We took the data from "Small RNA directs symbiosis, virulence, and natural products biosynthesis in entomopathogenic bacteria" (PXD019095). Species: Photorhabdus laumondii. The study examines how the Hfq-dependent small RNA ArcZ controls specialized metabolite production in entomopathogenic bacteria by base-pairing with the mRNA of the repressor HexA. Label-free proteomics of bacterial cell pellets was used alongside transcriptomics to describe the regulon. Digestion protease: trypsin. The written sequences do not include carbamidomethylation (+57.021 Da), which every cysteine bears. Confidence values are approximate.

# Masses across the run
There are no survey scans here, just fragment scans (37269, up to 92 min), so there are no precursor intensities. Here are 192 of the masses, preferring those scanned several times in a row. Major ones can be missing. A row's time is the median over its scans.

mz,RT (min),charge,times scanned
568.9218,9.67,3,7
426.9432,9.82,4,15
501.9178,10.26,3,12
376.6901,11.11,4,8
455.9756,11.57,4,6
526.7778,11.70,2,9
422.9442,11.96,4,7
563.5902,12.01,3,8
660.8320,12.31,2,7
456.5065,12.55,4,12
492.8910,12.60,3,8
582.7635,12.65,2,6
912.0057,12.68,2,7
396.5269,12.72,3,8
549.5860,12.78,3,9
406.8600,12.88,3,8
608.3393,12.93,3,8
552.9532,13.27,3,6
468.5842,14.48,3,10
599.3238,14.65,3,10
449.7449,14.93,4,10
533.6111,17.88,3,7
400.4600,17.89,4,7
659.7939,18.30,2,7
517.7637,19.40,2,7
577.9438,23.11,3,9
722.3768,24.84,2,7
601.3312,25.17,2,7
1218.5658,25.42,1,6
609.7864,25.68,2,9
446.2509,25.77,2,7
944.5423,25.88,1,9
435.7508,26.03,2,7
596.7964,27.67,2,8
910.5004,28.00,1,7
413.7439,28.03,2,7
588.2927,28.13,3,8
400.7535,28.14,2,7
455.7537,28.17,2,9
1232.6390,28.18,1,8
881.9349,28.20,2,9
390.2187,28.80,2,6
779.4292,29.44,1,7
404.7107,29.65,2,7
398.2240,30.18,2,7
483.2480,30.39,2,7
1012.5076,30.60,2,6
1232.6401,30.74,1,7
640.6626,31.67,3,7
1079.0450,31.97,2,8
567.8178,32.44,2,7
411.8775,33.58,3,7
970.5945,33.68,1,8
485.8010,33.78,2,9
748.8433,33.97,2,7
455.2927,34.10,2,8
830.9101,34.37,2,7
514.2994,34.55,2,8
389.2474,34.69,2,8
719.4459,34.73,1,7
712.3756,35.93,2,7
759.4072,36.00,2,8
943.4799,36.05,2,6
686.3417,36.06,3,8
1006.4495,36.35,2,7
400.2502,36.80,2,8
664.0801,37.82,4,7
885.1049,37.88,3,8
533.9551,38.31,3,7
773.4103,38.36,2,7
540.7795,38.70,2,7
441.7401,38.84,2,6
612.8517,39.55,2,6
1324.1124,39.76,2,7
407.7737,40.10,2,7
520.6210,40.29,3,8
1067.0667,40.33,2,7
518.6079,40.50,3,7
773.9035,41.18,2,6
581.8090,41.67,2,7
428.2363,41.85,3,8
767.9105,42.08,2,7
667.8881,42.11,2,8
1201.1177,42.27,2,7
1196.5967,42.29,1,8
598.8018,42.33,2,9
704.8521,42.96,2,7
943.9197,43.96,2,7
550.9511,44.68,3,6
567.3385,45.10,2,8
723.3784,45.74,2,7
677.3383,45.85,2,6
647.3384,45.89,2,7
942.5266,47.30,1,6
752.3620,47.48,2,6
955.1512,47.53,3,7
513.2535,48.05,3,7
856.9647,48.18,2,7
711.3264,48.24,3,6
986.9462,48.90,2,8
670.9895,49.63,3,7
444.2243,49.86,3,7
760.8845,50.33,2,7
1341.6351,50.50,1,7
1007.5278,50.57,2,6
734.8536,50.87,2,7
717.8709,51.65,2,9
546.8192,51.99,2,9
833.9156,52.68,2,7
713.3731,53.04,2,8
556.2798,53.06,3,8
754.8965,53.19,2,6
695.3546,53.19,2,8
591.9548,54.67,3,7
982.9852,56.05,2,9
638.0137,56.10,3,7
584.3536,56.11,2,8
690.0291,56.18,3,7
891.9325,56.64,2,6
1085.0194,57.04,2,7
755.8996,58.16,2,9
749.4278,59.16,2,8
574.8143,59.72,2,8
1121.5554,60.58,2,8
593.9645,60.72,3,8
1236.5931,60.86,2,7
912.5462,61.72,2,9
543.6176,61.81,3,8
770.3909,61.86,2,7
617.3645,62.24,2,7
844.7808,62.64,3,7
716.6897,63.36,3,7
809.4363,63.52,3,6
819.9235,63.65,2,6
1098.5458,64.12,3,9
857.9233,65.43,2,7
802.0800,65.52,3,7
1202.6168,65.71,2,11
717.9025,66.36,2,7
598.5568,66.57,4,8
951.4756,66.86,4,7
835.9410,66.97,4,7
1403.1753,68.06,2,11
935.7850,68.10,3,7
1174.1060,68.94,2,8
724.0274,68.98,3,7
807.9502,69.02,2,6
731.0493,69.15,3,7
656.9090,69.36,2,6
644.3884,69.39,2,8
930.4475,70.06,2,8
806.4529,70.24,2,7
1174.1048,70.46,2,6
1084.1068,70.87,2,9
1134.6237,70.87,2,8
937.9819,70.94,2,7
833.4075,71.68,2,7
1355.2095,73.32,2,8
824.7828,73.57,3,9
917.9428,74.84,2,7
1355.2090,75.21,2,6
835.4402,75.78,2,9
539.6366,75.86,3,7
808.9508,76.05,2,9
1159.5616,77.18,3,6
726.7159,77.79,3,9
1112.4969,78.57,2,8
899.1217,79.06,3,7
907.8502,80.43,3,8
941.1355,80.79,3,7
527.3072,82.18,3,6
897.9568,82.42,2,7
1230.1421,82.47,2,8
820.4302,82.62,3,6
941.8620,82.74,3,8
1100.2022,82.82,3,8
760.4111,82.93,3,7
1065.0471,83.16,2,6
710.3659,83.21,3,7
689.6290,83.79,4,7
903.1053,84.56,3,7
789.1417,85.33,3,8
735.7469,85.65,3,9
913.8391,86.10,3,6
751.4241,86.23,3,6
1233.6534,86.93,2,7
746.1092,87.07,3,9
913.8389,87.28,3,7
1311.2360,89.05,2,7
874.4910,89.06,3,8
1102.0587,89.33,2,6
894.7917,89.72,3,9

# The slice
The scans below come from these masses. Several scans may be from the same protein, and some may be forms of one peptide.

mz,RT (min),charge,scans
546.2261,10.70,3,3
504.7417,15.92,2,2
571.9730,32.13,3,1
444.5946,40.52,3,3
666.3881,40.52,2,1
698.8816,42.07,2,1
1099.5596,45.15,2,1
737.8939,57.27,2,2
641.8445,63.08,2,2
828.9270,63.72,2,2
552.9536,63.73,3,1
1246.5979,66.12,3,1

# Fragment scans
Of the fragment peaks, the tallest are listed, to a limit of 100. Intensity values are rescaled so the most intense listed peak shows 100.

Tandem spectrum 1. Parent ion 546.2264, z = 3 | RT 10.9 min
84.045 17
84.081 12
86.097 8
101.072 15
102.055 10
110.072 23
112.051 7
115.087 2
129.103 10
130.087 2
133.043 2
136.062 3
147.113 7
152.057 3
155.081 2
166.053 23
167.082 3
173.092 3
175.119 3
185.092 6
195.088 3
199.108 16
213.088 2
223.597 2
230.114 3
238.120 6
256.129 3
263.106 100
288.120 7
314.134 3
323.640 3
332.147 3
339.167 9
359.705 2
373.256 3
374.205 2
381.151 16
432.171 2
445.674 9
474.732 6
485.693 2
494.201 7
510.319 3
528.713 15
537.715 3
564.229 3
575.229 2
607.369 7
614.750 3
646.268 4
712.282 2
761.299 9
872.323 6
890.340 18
Putative peptide: not identified

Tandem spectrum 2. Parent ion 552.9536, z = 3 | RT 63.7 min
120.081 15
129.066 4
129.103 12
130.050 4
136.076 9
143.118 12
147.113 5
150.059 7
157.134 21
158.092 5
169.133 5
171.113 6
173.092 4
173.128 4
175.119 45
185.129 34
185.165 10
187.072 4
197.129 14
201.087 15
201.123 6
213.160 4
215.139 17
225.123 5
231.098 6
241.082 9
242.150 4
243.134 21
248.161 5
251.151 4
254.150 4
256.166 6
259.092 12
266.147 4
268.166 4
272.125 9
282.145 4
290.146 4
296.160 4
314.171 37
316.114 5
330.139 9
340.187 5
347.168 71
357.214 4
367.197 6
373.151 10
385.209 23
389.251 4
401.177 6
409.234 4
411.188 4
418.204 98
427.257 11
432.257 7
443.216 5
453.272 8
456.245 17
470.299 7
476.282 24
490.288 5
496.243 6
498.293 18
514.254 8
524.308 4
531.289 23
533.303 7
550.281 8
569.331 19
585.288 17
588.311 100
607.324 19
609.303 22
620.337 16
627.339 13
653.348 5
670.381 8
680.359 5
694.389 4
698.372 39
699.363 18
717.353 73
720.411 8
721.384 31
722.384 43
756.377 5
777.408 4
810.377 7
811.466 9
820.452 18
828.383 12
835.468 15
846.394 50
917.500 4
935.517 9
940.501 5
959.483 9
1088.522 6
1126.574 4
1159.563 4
Putative peptide: LAELAAEIEEGLAGDR
Confidence in the match: 0.99
Interpreted peaks: 129.07 int. AG; 143.12 int. GL-CO; 157.13 a2; 158.09 y1-NH3; 171.11 int. GL; 173.09 int. AE-CO; 175.12 y1; 185.13 b2; 187.07 int. EG; 201.09 int. AE; 215.14 int. EL-CO; 225.12 int. EL-H2O; 231.10 int. EE-CO; 241.08 int. EE-H2O; 242.15 int. GLA; 243.13 int. EL; 256.17 int. LAA; 259.09 int. EE; 266.15 y5^2; 272.13 int. AAE; 290.15 y2; 296.16 b3-H2O; 314.17 b3; 316.11 int. EEG; 330.14 y3-NH3; 347.17 y3; 385.21 int. AELA; 401.18 y4-NH3; 418.20 y4; 427.26 b4; 443.22 int. AEIE; 470.30 a5; 498.29 b5; 531.29 y5; 569.33 b6; 588.31 y6; 670.38 a7; 680.36 b7-H2O; 698.37 b7; 717.35 y7; 828.38 y8-H2O; 846.39 y8; 940.50 b9; 959.48 y9; 1088.52 y10; 1126.57 b11; 1159.56 y11

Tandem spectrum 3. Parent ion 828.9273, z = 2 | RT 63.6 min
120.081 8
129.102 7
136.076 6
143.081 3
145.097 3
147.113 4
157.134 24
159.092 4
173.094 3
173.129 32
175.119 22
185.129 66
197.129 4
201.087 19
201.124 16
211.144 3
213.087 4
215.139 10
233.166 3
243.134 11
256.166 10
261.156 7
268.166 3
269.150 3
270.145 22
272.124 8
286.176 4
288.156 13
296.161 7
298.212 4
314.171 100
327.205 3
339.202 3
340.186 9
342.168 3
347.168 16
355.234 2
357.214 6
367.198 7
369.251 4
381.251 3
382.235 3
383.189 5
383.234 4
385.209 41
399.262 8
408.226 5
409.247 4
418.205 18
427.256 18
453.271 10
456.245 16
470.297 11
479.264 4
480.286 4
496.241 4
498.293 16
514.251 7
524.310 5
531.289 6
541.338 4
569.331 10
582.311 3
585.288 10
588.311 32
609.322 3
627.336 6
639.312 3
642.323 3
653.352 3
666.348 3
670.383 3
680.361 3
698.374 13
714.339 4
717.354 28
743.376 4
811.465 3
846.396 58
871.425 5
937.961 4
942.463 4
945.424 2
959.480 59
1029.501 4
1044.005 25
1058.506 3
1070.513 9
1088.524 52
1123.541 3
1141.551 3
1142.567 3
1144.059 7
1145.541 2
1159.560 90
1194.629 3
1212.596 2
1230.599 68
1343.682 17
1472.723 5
The same neutral mass as scan 2, at another charge and at about the same time. The peaks in common include scan 2's y4, y5, y6, y7, y8, y9, y10 and y11.
Putative peptide: LAELAAEIEEGLAGDR
Confidence in the match: 0.99
Interpreted peaks: 143.08 int. AA; 157.13 a2; 173.09 int. AE-CO; 175.12 y1; 185.13 b2; 201.09 int. AE; 215.14 int. EL-CO; 243.13 int. EL; 256.17 int. LAA; 272.12 int. AAE; 286.18 a3; 296.16 b3-H2O; 314.17 b3; 347.17 y3; 385.21 int. AELA; 399.26 a4; 409.25 b4-H2O; 418.21 y4; 427.26 b4; 470.30 a5; 480.29 b5-H2O; 498.29 b5; 531.29 y5; 541.34 a6; 569.33 b6; 588.31 y6; 670.38 a7; 680.36 b7-H2O; 698.37 b7; 717.35 y7; 846.40 y8; 959.48 y9; 1070.51 y10-H2O; 1088.52 y10; 1141.55 y11-H2O; 1142.57 y11-H2O 13C; 1159.56 y11; 1212.60 y12-H2O; 1230.60 y12; 1343.68 y13; 1472.72 y14

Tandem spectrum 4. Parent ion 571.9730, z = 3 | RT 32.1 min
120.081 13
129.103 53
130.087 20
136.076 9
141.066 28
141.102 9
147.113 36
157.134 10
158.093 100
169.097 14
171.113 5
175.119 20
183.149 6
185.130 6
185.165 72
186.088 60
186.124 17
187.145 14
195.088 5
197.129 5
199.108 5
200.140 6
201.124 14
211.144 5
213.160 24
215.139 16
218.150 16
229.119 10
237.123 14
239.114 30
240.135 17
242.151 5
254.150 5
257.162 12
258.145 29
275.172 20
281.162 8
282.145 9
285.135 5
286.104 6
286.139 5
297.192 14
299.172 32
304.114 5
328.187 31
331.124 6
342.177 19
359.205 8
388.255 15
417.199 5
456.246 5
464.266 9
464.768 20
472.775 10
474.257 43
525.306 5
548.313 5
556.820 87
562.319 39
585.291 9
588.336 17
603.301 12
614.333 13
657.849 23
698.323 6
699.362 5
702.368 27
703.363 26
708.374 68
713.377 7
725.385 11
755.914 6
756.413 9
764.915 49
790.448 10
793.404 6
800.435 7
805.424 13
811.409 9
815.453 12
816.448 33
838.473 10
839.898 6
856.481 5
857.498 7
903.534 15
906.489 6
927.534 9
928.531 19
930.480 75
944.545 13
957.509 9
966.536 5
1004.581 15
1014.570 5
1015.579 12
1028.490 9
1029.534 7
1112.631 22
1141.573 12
Putative peptide: NALTSDPAKLDAEIQK
Confidence in the match: 0.99
Interpreted peaks: 129.10 y1-H2O; 130.09 y1-NH3; 141.10 int. PA-CO; 147.11 y1; 157.13 int. AL-CO; 158.09 a2; 169.10 int. PA; 185.13 int. AL; 186.09 b2; 187.15 int. LT-CO; 197.13 int. LT-H2O; 200.14 int. AK; 201.12 int. LD-CO; 215.14 int. LT; 229.12 int. LD; 242.15 int. IQ; 257.16 y2-H2O; 258.15 y2-NH3; 275.17 y2; 281.16 b3-H2O; 282.15 b3-NH3; 286.10 int. TSD-H2O; 297.19 int. PAK; 299.17 b3; 304.11 int. TSD; 388.26 y3; 417.20 int. LTSD; 464.27 y8-NH3^2; 472.78 y8^2; 525.31 int. PAKLD; 556.82 y10^2; 588.34 y5; 614.33 y11^2; 657.85 y12^2; 699.36 y13-H2O^2; 703.36 y6; 708.37 y13^2; 755.91 y14-H2O^2; 756.41 y14-H2O^2 13C; 764.92 y14^2; 800.44 y15^2; 816.45 y7; 944.55 y8; 1015.58 y9; 1112.63 y10
Apparently also in the isolation window: LVDIVEPTEK (2+), giving 213.16 b2; 328.19 b3; 474.26 y4; 603.30 y5; 702.37 y6; 815.45 y7; 930.48 y8; 1029.53 y9

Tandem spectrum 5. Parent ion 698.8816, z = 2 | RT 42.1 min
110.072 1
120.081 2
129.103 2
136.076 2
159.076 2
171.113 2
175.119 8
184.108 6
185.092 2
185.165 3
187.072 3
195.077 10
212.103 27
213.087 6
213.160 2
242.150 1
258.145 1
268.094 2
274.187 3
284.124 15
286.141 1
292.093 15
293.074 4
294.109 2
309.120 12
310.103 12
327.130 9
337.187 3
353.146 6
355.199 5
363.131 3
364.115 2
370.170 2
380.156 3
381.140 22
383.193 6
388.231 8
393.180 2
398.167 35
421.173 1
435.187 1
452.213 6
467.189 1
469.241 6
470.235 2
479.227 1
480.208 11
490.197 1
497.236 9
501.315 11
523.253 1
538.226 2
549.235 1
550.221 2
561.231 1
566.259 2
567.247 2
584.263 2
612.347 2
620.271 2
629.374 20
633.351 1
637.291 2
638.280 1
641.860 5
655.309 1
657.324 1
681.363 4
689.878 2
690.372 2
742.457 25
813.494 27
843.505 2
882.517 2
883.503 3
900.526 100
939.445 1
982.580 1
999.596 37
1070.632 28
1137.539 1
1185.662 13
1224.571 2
Putative peptide: NPDAVSALQLNVR
Confidence in the match: 0.99
Interpreted peaks: 159.08 int. SA; 171.11 int. AV; 175.12 y1; 184.11 a2; 185.09 int. PD-CO; 187.07 int. DA; 195.08 b2-NH3; 212.10 b2; 213.09 int. PD; 242.15 int. LQ; 258.15 int. AVS; 274.19 y2; 284.12 int. PDA; 286.14 int. DAV; 309.12 b3-H2O; 310.10 b3-NH3; 327.13 b3; 370.17 a4; 380.16 b4-H2O; 381.14 b4-NH3; 383.19 int. PDAV; 388.23 y3; 398.17 b4; 469.24 a5; 479.23 b5-H2O; 480.21 b5-NH3; 497.24 b5; 501.32 y4; 566.26 b6-H2O; 567.25 b6-NH3; 584.26 b6; 612.35 y5-NH3; 629.37 y5; 633.35 y12-NH3^2; 637.29 b7-H2O; 638.28 b7-NH3; 641.86 y12^2; 655.31 b7; 689.88 prec-H2O^2; 690.37 prec-NH3^2; 742.46 y6; 813.49 y7; 882.52 y8-H2O; 883.50 y8-NH3; 900.53 y8; 999.60 y9; 1070.63 y10; 1185.66 y11

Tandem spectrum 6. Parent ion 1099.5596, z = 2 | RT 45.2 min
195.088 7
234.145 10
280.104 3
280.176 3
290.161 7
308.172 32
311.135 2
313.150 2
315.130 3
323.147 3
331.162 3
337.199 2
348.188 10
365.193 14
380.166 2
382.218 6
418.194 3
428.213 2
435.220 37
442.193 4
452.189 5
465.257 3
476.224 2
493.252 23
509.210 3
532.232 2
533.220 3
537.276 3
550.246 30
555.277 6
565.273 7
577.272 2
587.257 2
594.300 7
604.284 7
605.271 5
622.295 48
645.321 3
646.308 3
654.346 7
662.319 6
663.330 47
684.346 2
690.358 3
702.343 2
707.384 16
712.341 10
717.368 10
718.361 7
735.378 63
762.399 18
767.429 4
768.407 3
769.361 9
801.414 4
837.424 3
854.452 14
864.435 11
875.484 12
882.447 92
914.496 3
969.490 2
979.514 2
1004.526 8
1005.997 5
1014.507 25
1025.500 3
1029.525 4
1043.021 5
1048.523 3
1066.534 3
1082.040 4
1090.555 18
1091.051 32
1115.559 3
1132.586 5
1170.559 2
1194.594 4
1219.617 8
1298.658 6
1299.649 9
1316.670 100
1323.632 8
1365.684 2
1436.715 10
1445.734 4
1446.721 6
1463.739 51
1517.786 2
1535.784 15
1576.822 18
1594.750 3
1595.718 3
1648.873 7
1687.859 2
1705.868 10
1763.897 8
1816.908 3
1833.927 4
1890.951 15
Putative peptide: LGHGQEIFPSQELVLDSNSK
Confidence in the match: 0.99
Interpreted peaks: 195.09 int. GH; 234.15 y2; 280.18 a3; 290.16 b3-H2O; 308.17 b3; 313.15 int. PSQ; 315.13 int. GQE; 323.15 int. HGQ; 331.16 y3-NH3; 337.20 a4; 348.19 y3; 365.19 b4; 380.17 int. GHGQ; 418.19 y4-NH3; 428.21 int. GQEI; 435.22 y4; 442.19 int. PSQE; 452.19 int. HGQE; 465.26 a5; 476.22 b5-NH3; 493.25 b5; 532.23 y5-H2O; 533.22 y5-NH3; 550.25 y5; 555.28 int. PSQEL; 594.30 a6; 604.28 b6-H2O; 605.27 b6-NH3; 622.30 b6; 645.32 y6-H2O; 646.31 y6-NH3; 654.35 int. PSQELV; 662.32 b12^2; 663.33 y6; 707.38 a7; 717.37 b7-H2O; 718.36 b7-H2O 13C; 735.38 b7; 762.40 y7; 854.45 a8; 864.44 b8-H2O; 875.48 y8; 882.45 b8; 1004.53 y9; 1006.00 y18-NH3^2; 1014.51 y18^2; 1043.02 y19^2; 1048.52 b10-H2O; 1066.53 b10; 1090.56 prec-H2O^2; 1091.05 prec-NH3^2; 1115.56 y10-NH3; 1132.59 y10; 1194.59 b11; 1219.62 y11; 1298.66 y12-H2O; 1299.65 y12-NH3; 1316.67 y12; 1323.63 b12; 1436.72 b13; 1445.73 y13-H2O; 1446.72 y13-NH3; 1463.74 y13; 1517.79 b14-H2O; 1535.78 b14; 1576.82 y14; 1648.87 b15; 1687.86 y15-H2O; 1705.87 y15; 1763.90 b16; 1816.91 y16-NH3; 1833.93 y16; 1890.95 y17

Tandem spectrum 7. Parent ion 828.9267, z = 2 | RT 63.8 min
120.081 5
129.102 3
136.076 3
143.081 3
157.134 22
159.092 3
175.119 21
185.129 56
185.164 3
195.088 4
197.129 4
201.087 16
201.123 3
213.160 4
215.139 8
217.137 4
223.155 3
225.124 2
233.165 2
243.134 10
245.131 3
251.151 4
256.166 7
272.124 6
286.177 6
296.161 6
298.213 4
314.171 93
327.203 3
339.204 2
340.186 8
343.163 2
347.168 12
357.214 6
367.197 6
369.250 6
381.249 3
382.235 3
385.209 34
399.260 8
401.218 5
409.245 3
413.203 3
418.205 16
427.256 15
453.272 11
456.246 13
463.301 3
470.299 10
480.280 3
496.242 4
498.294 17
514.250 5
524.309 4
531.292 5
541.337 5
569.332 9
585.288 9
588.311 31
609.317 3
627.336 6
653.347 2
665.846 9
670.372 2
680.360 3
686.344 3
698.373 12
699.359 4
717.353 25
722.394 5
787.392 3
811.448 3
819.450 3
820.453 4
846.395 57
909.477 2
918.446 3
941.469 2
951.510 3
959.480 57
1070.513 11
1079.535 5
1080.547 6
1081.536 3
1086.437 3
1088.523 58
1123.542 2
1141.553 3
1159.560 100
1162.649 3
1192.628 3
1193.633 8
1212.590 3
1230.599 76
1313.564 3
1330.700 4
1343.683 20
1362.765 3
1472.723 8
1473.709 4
The same neutral mass as scan 2, at another charge and at about the same time. The peaks in common include that scan's y4, y5, y6, y7, y8, y9, y10 and y11.
Putative peptide: LAELAAEIEEGLAGDR
Confidence in the match: 0.99
Interpreted peaks: 143.08 int. AA; 157.13 a2; 175.12 y1; 185.13 b2; 201.09 int. AE; 215.14 int. EL-CO; 225.12 int. EL-H2O; 243.13 int. EL; 256.17 int. LAA; 272.12 int. AAE; 286.18 a3; 296.16 b3-H2O; 314.17 b3; 347.17 y3; 385.21 int. AELA; 399.26 a4; 409.25 b4-H2O; 418.21 y4; 427.26 b4; 470.30 a5; 480.28 b5-H2O; 498.29 b5; 531.29 y5; 541.34 a6; 569.33 b6; 588.31 y6; 670.37 a7; 680.36 b7-H2O; 698.37 b7; 717.35 y7; 846.40 y8; 941.47 y9-H2O; 959.48 y9; 1070.51 y10-H2O; 1088.52 y10; 1141.55 y11-H2O; 1159.56 y11; 1212.59 y12-H2O; 1230.60 y12; 1343.68 y13; 1472.72 y14; 1473.71 y14 13C

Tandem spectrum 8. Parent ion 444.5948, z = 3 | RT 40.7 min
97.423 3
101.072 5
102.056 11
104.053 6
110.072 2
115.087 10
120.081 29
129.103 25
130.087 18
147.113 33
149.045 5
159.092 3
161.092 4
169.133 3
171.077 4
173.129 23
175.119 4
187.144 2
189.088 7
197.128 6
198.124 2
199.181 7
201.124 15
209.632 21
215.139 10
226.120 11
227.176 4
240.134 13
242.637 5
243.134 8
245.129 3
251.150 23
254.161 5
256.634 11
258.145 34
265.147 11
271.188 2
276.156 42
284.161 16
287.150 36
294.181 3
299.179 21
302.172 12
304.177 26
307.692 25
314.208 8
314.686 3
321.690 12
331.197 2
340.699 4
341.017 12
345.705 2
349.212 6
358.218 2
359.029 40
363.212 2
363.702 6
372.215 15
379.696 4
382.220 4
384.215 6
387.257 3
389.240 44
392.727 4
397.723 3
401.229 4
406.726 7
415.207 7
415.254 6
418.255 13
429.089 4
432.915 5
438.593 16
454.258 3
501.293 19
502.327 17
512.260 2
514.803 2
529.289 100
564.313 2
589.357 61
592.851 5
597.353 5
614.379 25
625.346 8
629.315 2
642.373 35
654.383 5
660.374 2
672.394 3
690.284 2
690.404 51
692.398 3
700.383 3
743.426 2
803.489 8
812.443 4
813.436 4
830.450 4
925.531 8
Putative peptide: FRPQLTSLIEK
Confidence in the match: 0.99
Interpreted peaks: 101.07 immonium Q; 102.06 immonium E; 120.08 immonium F; 129.10 y1-H2O; 130.09 y1-NH3; 147.11 y1; 161.09 int. TS-CO; 171.08 int. TS-H2O; 173.13 int. SL-CO; 187.14 int. LT-CO; 189.09 int. TS; 197.13 int. LT-H2O; 198.12 int. PQ-CO; 199.18 int. LI-CO; 201.12 int. SL; 215.14 int. LT; 226.12 int. PQ; 227.18 int. LI; 243.13 int. IE; 254.16 int. RP; 256.63 b4-NH3^2; 258.15 y2-H2O; 265.15 b4^2; 276.16 y2; 284.16 int. LTS-H2O; 287.15 b2-NH3; 302.17 int. LTS; 304.18 b2; 314.21 int. SLI; 321.69 b5^2; 345.71 y6^2; 363.21 b6-H2O^2; 363.70 b6-NH3^2; 372.22 b6^2; 382.22 int. RPQ; 389.24 y3; 401.23 b3; 406.73 b7-H2O^2; 415.25 int. LTSL; 438.59 prec-H2O^3; 501.29 a4; 502.33 y4; 512.26 b4-NH3; 514.80 y9^2; 529.29 b4; 589.36 y5; 592.85 y10^2; 614.38 a5; 625.35 b5-NH3; 642.37 b5; 672.39 y6-H2O; 690.40 y6; 743.43 b6; 803.49 y7; 812.44 b7-H2O; 813.44 b7-H2O 13C; 830.45 b7; 925.53 b8-H2O

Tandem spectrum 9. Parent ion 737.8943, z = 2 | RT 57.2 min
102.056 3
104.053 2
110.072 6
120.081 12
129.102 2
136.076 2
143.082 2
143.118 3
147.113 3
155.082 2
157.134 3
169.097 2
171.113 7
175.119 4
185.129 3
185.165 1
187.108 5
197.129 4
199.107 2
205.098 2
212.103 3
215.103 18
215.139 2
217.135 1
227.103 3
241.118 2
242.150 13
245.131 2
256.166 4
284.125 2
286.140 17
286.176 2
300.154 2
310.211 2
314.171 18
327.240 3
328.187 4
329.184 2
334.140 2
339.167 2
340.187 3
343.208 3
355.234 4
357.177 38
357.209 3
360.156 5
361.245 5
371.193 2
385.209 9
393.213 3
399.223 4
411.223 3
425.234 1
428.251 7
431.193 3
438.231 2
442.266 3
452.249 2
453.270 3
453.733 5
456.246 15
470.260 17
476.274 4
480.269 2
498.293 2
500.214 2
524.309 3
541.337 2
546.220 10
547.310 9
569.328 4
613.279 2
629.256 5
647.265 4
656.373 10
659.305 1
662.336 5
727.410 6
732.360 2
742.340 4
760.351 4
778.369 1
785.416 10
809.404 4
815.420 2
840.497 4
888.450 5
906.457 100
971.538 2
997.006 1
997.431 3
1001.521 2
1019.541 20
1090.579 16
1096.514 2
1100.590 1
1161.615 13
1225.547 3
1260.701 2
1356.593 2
Putative peptide: VDVAALPFDADTLK
Confidence in the match: 0.99
Interpreted peaks: 120.08 immonium F; 129.10 y1-H2O; 143.08 int. AA; 143.12 int. VA-CO; 147.11 y1; 157.13 int. AL-CO; 171.11 int. VA; 185.13 int. AL; 187.11 a2; 197.13 int. TL-H2O; 215.10 b2; 215.14 int. TL; 217.14 int. PF-CO; 242.15 int. VAA; 245.13 int. PF; 256.17 int. AAL; 286.14 int. DVA; 286.18 a3; 314.17 b3; 334.14 int. FDA; 355.23 int. VAAL; 357.18 int. DVAA; 357.21 a4; 360.16 int. PFD; 361.25 y3; 385.21 b4; 428.25 a5; 431.19 int. PFDA; 438.23 b5-H2O; 453.73 y8^2; 456.25 b5; 476.27 y4; 541.34 a6; 546.22 int. PFDAD; 547.31 y5; 569.33 b6; 647.27 int. PFDADT; 662.34 y6; 809.40 y7; 888.45 y8-H2O; 906.46 y8; 1019.54 y9; 1090.58 y10; 1161.62 y11

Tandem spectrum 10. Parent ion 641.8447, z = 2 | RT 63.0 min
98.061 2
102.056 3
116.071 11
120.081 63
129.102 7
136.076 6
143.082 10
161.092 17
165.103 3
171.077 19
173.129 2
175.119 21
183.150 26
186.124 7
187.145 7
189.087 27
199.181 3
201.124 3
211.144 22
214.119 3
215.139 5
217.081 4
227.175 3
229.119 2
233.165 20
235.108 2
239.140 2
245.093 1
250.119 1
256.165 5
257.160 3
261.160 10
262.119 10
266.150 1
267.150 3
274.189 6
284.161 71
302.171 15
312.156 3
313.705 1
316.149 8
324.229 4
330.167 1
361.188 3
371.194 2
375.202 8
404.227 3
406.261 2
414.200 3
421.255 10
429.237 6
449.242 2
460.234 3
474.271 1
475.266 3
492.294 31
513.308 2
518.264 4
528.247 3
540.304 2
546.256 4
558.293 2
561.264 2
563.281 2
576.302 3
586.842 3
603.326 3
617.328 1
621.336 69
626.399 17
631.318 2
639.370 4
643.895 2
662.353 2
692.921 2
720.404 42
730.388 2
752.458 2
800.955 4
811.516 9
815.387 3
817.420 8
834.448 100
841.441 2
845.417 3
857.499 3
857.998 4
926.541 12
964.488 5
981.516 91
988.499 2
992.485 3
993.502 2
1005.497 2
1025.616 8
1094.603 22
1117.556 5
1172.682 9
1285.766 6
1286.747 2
Putative peptide: STLFNVEAFVR
Confidence in the match: 0.99
Interpreted peaks: 102.06 immonium E; 120.08 immonium F; 161.09 a2; 171.08 b2-H2O; 175.12 y1; 186.12 int. NV-CO; 187.15 int. TL-CO; 189.09 b2; 201.12 int. VE-CO; 214.12 int. NV; 215.14 int. TL; 229.12 int. VE; 233.17 int. LF-CO; 257.16 y2-NH3; 261.16 int. LF; 262.12 int. FN; 274.19 y2; 284.16 b3-H2O; 302.17 b3; 361.19 int. FNV; 375.20 int. LFN; 404.23 y3-NH3; 414.20 int. NVEA; 421.26 y3; 449.24 b4; 474.27 int. LFNV; 475.27 y4-NH3; 492.29 y4; 546.26 b5-NH3; 563.28 b5; 603.33 y5-H2O; 621.34 y5; 662.35 b6; 720.40 y6; 817.42 y7-NH3; 834.45 y7; 964.49 y8-NH3; 981.52 y8; 1094.60 y9

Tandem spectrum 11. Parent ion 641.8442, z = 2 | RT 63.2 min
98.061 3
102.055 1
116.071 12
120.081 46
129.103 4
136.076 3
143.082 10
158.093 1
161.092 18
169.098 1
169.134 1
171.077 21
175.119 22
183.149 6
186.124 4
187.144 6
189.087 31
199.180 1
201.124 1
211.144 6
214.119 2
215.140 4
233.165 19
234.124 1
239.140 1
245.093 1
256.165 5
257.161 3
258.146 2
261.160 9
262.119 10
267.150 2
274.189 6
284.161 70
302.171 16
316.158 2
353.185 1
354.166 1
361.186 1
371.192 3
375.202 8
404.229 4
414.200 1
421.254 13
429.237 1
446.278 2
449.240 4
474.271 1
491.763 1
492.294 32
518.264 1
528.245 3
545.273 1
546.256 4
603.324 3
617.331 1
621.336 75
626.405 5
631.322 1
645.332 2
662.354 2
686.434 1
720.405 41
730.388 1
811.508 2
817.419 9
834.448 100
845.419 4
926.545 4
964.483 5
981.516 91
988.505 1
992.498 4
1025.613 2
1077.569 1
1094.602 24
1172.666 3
Same precursor as scan 10 and at about the same time. The peaks in common include that scan's y2, y3, y4, y5, y6, y7, y8 and y9.
Putative peptide: STLFNVEAFVR
Confidence in the match: 0.99
Interpreted peaks: 102.06 immonium E; 120.08 immonium F; 158.09 y1-NH3; 161.09 a2; 171.08 b2-H2O; 175.12 y1; 186.12 int. NV-CO; 187.14 int. TL-CO; 189.09 b2; 214.12 int. NV; 215.14 int. TL; 233.17 int. LF-CO; 234.12 int. FN-CO; 257.16 y2-NH3; 261.16 int. LF; 262.12 int. FN; 274.19 y2; 284.16 b3-H2O; 302.17 b3; 361.19 int. FNV; 375.20 int. LFN; 404.23 y3-NH3; 414.20 int. NVEA; 421.25 y3; 449.24 b4; 474.27 int. LFNV; 492.29 y4; 545.27 b5-H2O; 546.26 b5-NH3; 603.32 y5-H2O; 621.34 y5; 662.35 b6; 720.41 y6; 817.42 y7-NH3; 834.45 y7; 964.48 y8-NH3; 981.52 y8; 1077.57 y9-NH3; 1094.60 y9

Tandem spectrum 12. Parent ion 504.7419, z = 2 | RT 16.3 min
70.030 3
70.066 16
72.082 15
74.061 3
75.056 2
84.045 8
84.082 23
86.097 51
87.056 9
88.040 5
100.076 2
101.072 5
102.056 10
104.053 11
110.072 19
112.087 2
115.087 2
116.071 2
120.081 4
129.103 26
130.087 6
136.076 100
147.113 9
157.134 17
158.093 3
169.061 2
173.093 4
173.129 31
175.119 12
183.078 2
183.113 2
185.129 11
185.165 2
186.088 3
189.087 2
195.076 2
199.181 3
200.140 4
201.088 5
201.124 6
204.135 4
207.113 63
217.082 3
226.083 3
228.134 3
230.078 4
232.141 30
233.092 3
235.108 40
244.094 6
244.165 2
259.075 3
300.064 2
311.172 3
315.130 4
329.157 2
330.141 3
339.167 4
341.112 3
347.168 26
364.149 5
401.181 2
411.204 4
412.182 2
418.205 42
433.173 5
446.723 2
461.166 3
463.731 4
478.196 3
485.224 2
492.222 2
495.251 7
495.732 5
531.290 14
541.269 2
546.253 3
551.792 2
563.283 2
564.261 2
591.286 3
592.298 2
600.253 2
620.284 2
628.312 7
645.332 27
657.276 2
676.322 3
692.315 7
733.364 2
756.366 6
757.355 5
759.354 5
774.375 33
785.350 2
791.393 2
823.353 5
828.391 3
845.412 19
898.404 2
Putative peptide: YAENLAN[Deamidated]GR
Confidence in the match: 0.99
Interpreted peaks: 84.05 immonium E-H2O; 86.10 immonium L/I; 87.06 immonium N; 102.06 immonium E; 112.09 immonium R-NH3; 136.08 immonium Y; 157.13 int. LA-CO; 158.09 y1-NH3; 173.09 int. AE-CO; 175.12 y1; 183.08 int. AE-H2O; 185.13 int. LA; 200.14 int. NL-CO; 201.09 int. AE; 207.11 a2; 226.08 int. EN-H2O; 228.13 int. NL; 232.14 y2; 235.11 b2; 244.09 int. EN; 315.13 int. AEN; 329.16 y3-H2O; 330.14 y3-NH3; 347.17 y3; 364.15 b3; 401.18 y4-NH3; 418.21 y4; 461.17 b4-NH3; 478.20 b4; 495.73 prec-H2O^2; 531.29 y5; 628.31 y6-NH3; 645.33 y6; 756.37 y7-H2O; 757.36 y7-NH3; 774.38 y7; 828.39 y8-NH3; 845.41 y8

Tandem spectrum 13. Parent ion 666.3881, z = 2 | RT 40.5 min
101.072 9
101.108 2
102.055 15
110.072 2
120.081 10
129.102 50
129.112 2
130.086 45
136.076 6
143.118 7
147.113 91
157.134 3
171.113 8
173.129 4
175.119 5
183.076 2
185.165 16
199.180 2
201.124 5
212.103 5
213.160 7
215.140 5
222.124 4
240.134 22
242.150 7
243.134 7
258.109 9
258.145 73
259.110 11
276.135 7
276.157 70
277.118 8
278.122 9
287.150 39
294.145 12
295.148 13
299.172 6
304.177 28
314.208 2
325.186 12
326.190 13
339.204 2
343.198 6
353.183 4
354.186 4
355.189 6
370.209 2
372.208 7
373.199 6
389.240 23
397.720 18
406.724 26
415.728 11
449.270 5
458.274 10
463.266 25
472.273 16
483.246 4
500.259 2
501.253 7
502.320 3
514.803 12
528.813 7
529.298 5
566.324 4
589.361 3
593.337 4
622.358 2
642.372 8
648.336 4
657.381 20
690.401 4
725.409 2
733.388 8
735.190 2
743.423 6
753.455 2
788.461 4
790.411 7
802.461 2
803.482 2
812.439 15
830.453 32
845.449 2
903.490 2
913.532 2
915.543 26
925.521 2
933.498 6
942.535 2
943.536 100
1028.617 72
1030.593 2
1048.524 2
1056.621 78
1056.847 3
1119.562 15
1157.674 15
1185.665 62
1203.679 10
The same neutral mass as scan 8, at another charge and at about the same time. Recurring here: scan 8's y1, y2, y3, y4, y5, y6, y7 and y9^2.
Putative peptide: FRPQLTSLIEK
Confidence in the match: 0.99
Interpreted peaks: 101.07 immonium Q; 101.11 immonium K; 102.06 immonium E; 120.08 immonium F; 129.10 y1-H2O; 129.11 immonium R; 130.09 y1-NH3; 147.11 y1; 173.13 int. SL-CO; 201.12 int. SL; 215.14 int. LT; 242.15 int. QL; 243.13 int. IE; 258.15 y2-H2O; 276.16 y2; 287.15 b2-NH3; 304.18 b2; 314.21 int. SLI; 325.19 int. QLT-H2O; 339.20 int. PQL; 343.20 int. QLT; 372.21 b6^2; 389.24 y3; 406.72 b7-H2O^2; 415.73 b7^2; 463.27 b8-H2O^2; 472.27 b8^2; 502.32 y4; 514.80 y9^2; 528.81 b9^2; 589.36 y5; 593.34 b10^2; 642.37 b5; 657.38 prec-H2O^2; 690.40 y6; 725.41 b6-H2O; 743.42 b6; 802.46 a7; 803.48 y7; 812.44 b7-H2O; 830.45 b7; 913.53 y8-H2O; 915.54 a8; 925.52 b8-H2O; 943.54 b8; 1028.62 a9; 1056.62 b9; 1157.67 a10; 1185.67 b10

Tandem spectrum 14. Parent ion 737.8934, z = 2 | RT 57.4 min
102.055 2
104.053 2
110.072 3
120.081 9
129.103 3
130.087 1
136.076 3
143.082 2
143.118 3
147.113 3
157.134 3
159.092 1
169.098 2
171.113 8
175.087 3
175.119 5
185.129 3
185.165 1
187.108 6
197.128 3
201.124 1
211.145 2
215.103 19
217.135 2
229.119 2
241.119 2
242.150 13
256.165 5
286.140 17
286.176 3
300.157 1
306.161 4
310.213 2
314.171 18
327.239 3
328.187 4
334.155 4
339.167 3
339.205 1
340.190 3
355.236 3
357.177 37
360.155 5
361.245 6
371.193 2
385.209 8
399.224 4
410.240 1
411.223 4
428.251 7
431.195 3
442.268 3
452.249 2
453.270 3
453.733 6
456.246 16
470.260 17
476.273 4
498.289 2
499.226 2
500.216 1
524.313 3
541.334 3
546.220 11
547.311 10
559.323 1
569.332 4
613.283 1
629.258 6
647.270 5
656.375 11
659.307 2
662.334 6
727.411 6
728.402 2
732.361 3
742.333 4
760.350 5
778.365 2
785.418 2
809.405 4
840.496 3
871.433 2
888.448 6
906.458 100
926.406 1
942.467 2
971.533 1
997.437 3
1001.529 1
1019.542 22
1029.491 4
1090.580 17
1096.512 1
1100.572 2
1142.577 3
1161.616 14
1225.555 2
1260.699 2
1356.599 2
The same precursor as scan 9 and at about the same time. The peaks in common include scan 9's y5, y6, y7, y8, y8^2, y9, y10 and y11.
Putative peptide: VDVAALPFDADTLK
Confidence in the match: 0.99
Interpreted peaks: 120.08 immonium F; 129.10 y1-H2O; 130.09 y1-NH3; 143.08 int. AA; 143.12 int. VA-CO; 147.11 y1; 157.13 int. AL-CO; 171.11 int. VA; 185.13 int. AL; 187.11 a2; 211.15 int. LP; 215.10 b2; 242.15 int. VAA; 256.17 int. AAL; 286.14 int. DVA; 286.18 a3; 314.17 b3; 355.24 int. VAAL; 357.18 int. DVAA; 360.16 int. PFD; 361.25 y3; 385.21 b4; 428.25 a5; 431.20 int. PFDA; 453.73 y8^2; 456.25 b5; 476.27 y4; 541.33 a6; 546.22 int. PFDAD; 547.31 y5; 569.33 b6; 647.27 int. PFDADT; 662.33 y6; 809.41 y7; 888.45 y8-H2O; 906.46 y8; 1001.53 y9-H2O; 1019.54 y9; 1090.58 y10; 1161.62 y11

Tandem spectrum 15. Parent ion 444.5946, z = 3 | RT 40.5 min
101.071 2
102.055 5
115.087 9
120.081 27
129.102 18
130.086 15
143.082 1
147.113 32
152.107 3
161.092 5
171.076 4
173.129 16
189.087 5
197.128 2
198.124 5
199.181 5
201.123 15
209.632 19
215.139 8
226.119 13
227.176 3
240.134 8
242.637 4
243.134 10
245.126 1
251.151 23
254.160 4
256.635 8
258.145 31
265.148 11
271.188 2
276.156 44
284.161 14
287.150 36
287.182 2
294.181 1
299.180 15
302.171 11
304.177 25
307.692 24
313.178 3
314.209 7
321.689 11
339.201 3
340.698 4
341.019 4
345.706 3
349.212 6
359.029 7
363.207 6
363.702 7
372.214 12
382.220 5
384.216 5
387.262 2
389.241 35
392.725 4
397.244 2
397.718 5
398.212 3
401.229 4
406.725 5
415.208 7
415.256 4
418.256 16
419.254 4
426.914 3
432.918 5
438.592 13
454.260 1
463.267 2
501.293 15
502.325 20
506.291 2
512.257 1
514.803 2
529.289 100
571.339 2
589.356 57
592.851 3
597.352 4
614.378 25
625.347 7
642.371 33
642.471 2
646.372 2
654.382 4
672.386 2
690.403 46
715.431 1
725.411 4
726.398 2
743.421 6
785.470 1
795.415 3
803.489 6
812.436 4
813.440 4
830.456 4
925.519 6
Same neutral mass as scan 13, in a different charge state and at about the same time. Shared peaks include that scan's y1, y2, y3, y4, y5, y6, y7 and y9^2.
Putative peptide: FRPQLTSLIEK
Confidence in the match: 0.99
Interpreted peaks: 101.07 immonium Q; 102.06 immonium E; 120.08 immonium F; 129.10 y1-H2O; 130.09 y1-NH3; 147.11 y1; 161.09 int. TS-CO; 171.08 int. TS-H2O; 173.13 int. SL-CO; 189.09 int. TS; 197.13 int. LT-H2O; 198.12 int. PQ-CO; 199.18 int. LI-CO; 201.12 int. SL; 215.14 int. LT; 226.12 int. PQ; 227.18 int. LI; 243.13 int. IE; 254.16 int. RP; 256.64 b4-NH3^2; 258.15 y2-H2O; 265.15 b4^2; 276.16 y2; 284.16 int. LTS-H2O; 287.15 b2-NH3; 302.17 int. LTS; 304.18 b2; 313.18 b5-NH3^2; 314.21 int. SLI; 321.69 b5^2; 339.20 int. PQL; 345.71 y6^2; 363.21 b6-H2O^2; 363.70 b6-NH3^2; 372.21 b6^2; 382.22 int. RPQ; 389.24 y3; 401.23 b3; 406.73 b7-H2O^2; 415.26 int. LTSL; 438.59 prec-H2O^3; 463.27 b8-H2O^2; 501.29 a4; 502.33 y4; 506.29 y9-NH3^2; 512.26 b4-NH3; 514.80 y9^2; 529.29 b4; 589.36 y5; 592.85 y10^2; 614.38 a5; 625.35 b5-NH3; 642.37 b5; 690.40 y6; 715.43 a6; 725.41 b6-H2O; 726.40 b6-NH3; 743.42 b6; 785.47 y7-H2O; 803.49 y7; 812.44 b7-H2O; 830.46 b7; 925.52 b8-H2O

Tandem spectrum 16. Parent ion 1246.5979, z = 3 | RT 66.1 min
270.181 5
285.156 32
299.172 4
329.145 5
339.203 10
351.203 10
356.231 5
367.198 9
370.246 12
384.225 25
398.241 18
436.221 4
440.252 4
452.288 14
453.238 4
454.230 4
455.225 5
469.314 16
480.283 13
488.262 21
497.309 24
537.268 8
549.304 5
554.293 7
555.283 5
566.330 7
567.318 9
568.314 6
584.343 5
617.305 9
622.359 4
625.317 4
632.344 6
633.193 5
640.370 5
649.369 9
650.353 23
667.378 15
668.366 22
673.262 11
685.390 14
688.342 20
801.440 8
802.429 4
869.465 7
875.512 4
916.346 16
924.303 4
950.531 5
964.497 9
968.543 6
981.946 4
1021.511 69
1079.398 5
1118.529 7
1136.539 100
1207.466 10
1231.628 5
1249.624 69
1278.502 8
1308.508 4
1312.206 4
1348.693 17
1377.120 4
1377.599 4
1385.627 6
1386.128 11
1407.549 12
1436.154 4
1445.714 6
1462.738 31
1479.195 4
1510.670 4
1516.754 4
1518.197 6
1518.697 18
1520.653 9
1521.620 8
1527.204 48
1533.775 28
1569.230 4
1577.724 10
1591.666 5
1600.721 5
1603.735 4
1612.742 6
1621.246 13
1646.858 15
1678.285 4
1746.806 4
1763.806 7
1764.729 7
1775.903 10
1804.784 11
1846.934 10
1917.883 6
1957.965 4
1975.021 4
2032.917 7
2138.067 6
Putative peptide: VLGNLSTPSVCNDQDYQAELANVIN[Deamidated]GYIAEHGFK
Confidence in the match: 0.99
Interpreted peaks: 270.18 b3; 285.16 int. LGN; 299.17 int. LAN; 329.15 int. QAE; 351.20 y3; 356.23 a4; 367.20 b4-NH3; 384.23 b4; 398.24 int. LGNL; 469.31 a5; 480.28 b5-NH3; 488.26 y4; 497.31 b5; 566.33 b6-H2O; 567.32 b6-NH3; 568.31 b6-NH3 13C; 584.34 b6; 617.31 y5; 625.32 y11^2; 667.38 b7-H2O; 668.37 b7-NH3; 673.26 int. PSVCND; 685.39 b7; 688.34 y6; 950.53 b10-H2O; 964.50 y8; 968.54 b10; 1021.51 y9; 1118.53 y10-H2O; 1136.54 y10; 1249.62 y11; 1348.69 y12; 1377.12 y24-NH3^2; 1377.60 y24-NH3^2 13C; 1385.63 y24^2; 1386.13 y24^2 13C; 1445.71 y13-NH3; 1462.74 y13; 1516.75 y14-NH3; 1518.20 y27-H2O^2; 1518.70 y27-NH3^2; 1527.20 y27^2; 1533.78 y14; 1577.72 y28^2; 1600.72 b15; 1612.74 y29-NH3^2; 1621.25 y29^2; 1646.86 y15; 1763.81 b16; 1775.90 y16; 1846.93 y17; 1957.97 y18-NH3; 2138.07 y19

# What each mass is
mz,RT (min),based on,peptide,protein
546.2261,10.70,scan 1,no label,-
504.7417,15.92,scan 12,YAENLAN[Deamidated]GR,Photorhabdus luminescens subsp. laumondii TTO1 complete genome segment 7/17 (Q7N5Y4)
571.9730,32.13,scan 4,NALTSDPAKLDAEIQK,Photorhabdus luminescens subsp. laumondii TTO1 complete genome segment 7/17 (Q7N5Y4)
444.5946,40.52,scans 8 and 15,FRPQLTSLIEK,Carbon-nitrogen hydrolase family protein (A0A6L9JUK4)
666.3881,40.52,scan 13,FRPQLTSLIEK,Carbon-nitrogen hydrolase family protein (A0A6L9JUK4)
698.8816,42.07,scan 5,NPDAVSALQLNVR,Carbon-nitrogen hydrolase family protein (A0A6L9JUK4)
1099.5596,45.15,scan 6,LGHGQEIFPSQELVLDSNSK,Photorhabdus luminescens subsp. laumondii TTO1 complete genome segment 7/17 (Q7N5Y4)
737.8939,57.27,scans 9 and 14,VDVAALPFDADTLK,Photorhabdus luminescens subsp. laumondii TTO1 complete genome segment 7/17 (Q7N5Y4)
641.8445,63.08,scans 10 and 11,STLFNVEAFVR,Photorhabdus luminescens subsp. laumondii TTO1 complete genome segment 7/17 (Q7N5Y4)
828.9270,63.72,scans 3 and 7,LAELAAEIEEGLAGDR,Photorhabdus luminescens subsp. laumondii TTO1 complete genome segment 7/17 (Q7N5Y4)
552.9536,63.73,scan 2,LAELAAEIEEGLAGDR,Photorhabdus luminescens subsp. laumondii TTO1 complete genome segment 7/17 (Q7N5Y4)
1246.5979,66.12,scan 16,VLGNLSTPSVCNDQDYQAELANVIN[Deamidated]GYIAEHGFK,Photorhabdus luminescens subsp. laumondii TTO1 complete genome segment 7/17 (Q7N5Y4)

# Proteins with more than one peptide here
- Scans 2, 3, 4, 6, 7, 9, 10, 11, 12, 14 and 16: 7 peptides of Photorhabdus luminescens subsp. laumondii TTO1 complete genome segment 7/17 (plu1795, Q7N5Y4). These scans cover residues 57-72, 78-91, 98-131, 137-145 and 188-234 of its 337 residues.
- Scans 5, 8, 13 and 15: 2 peptides of Carbon-nitrogen hydrolase family protein (GPY51_21835, A0A6L9JUK4). These scans cover residues 238-250 and 269-279 of its 285 residues.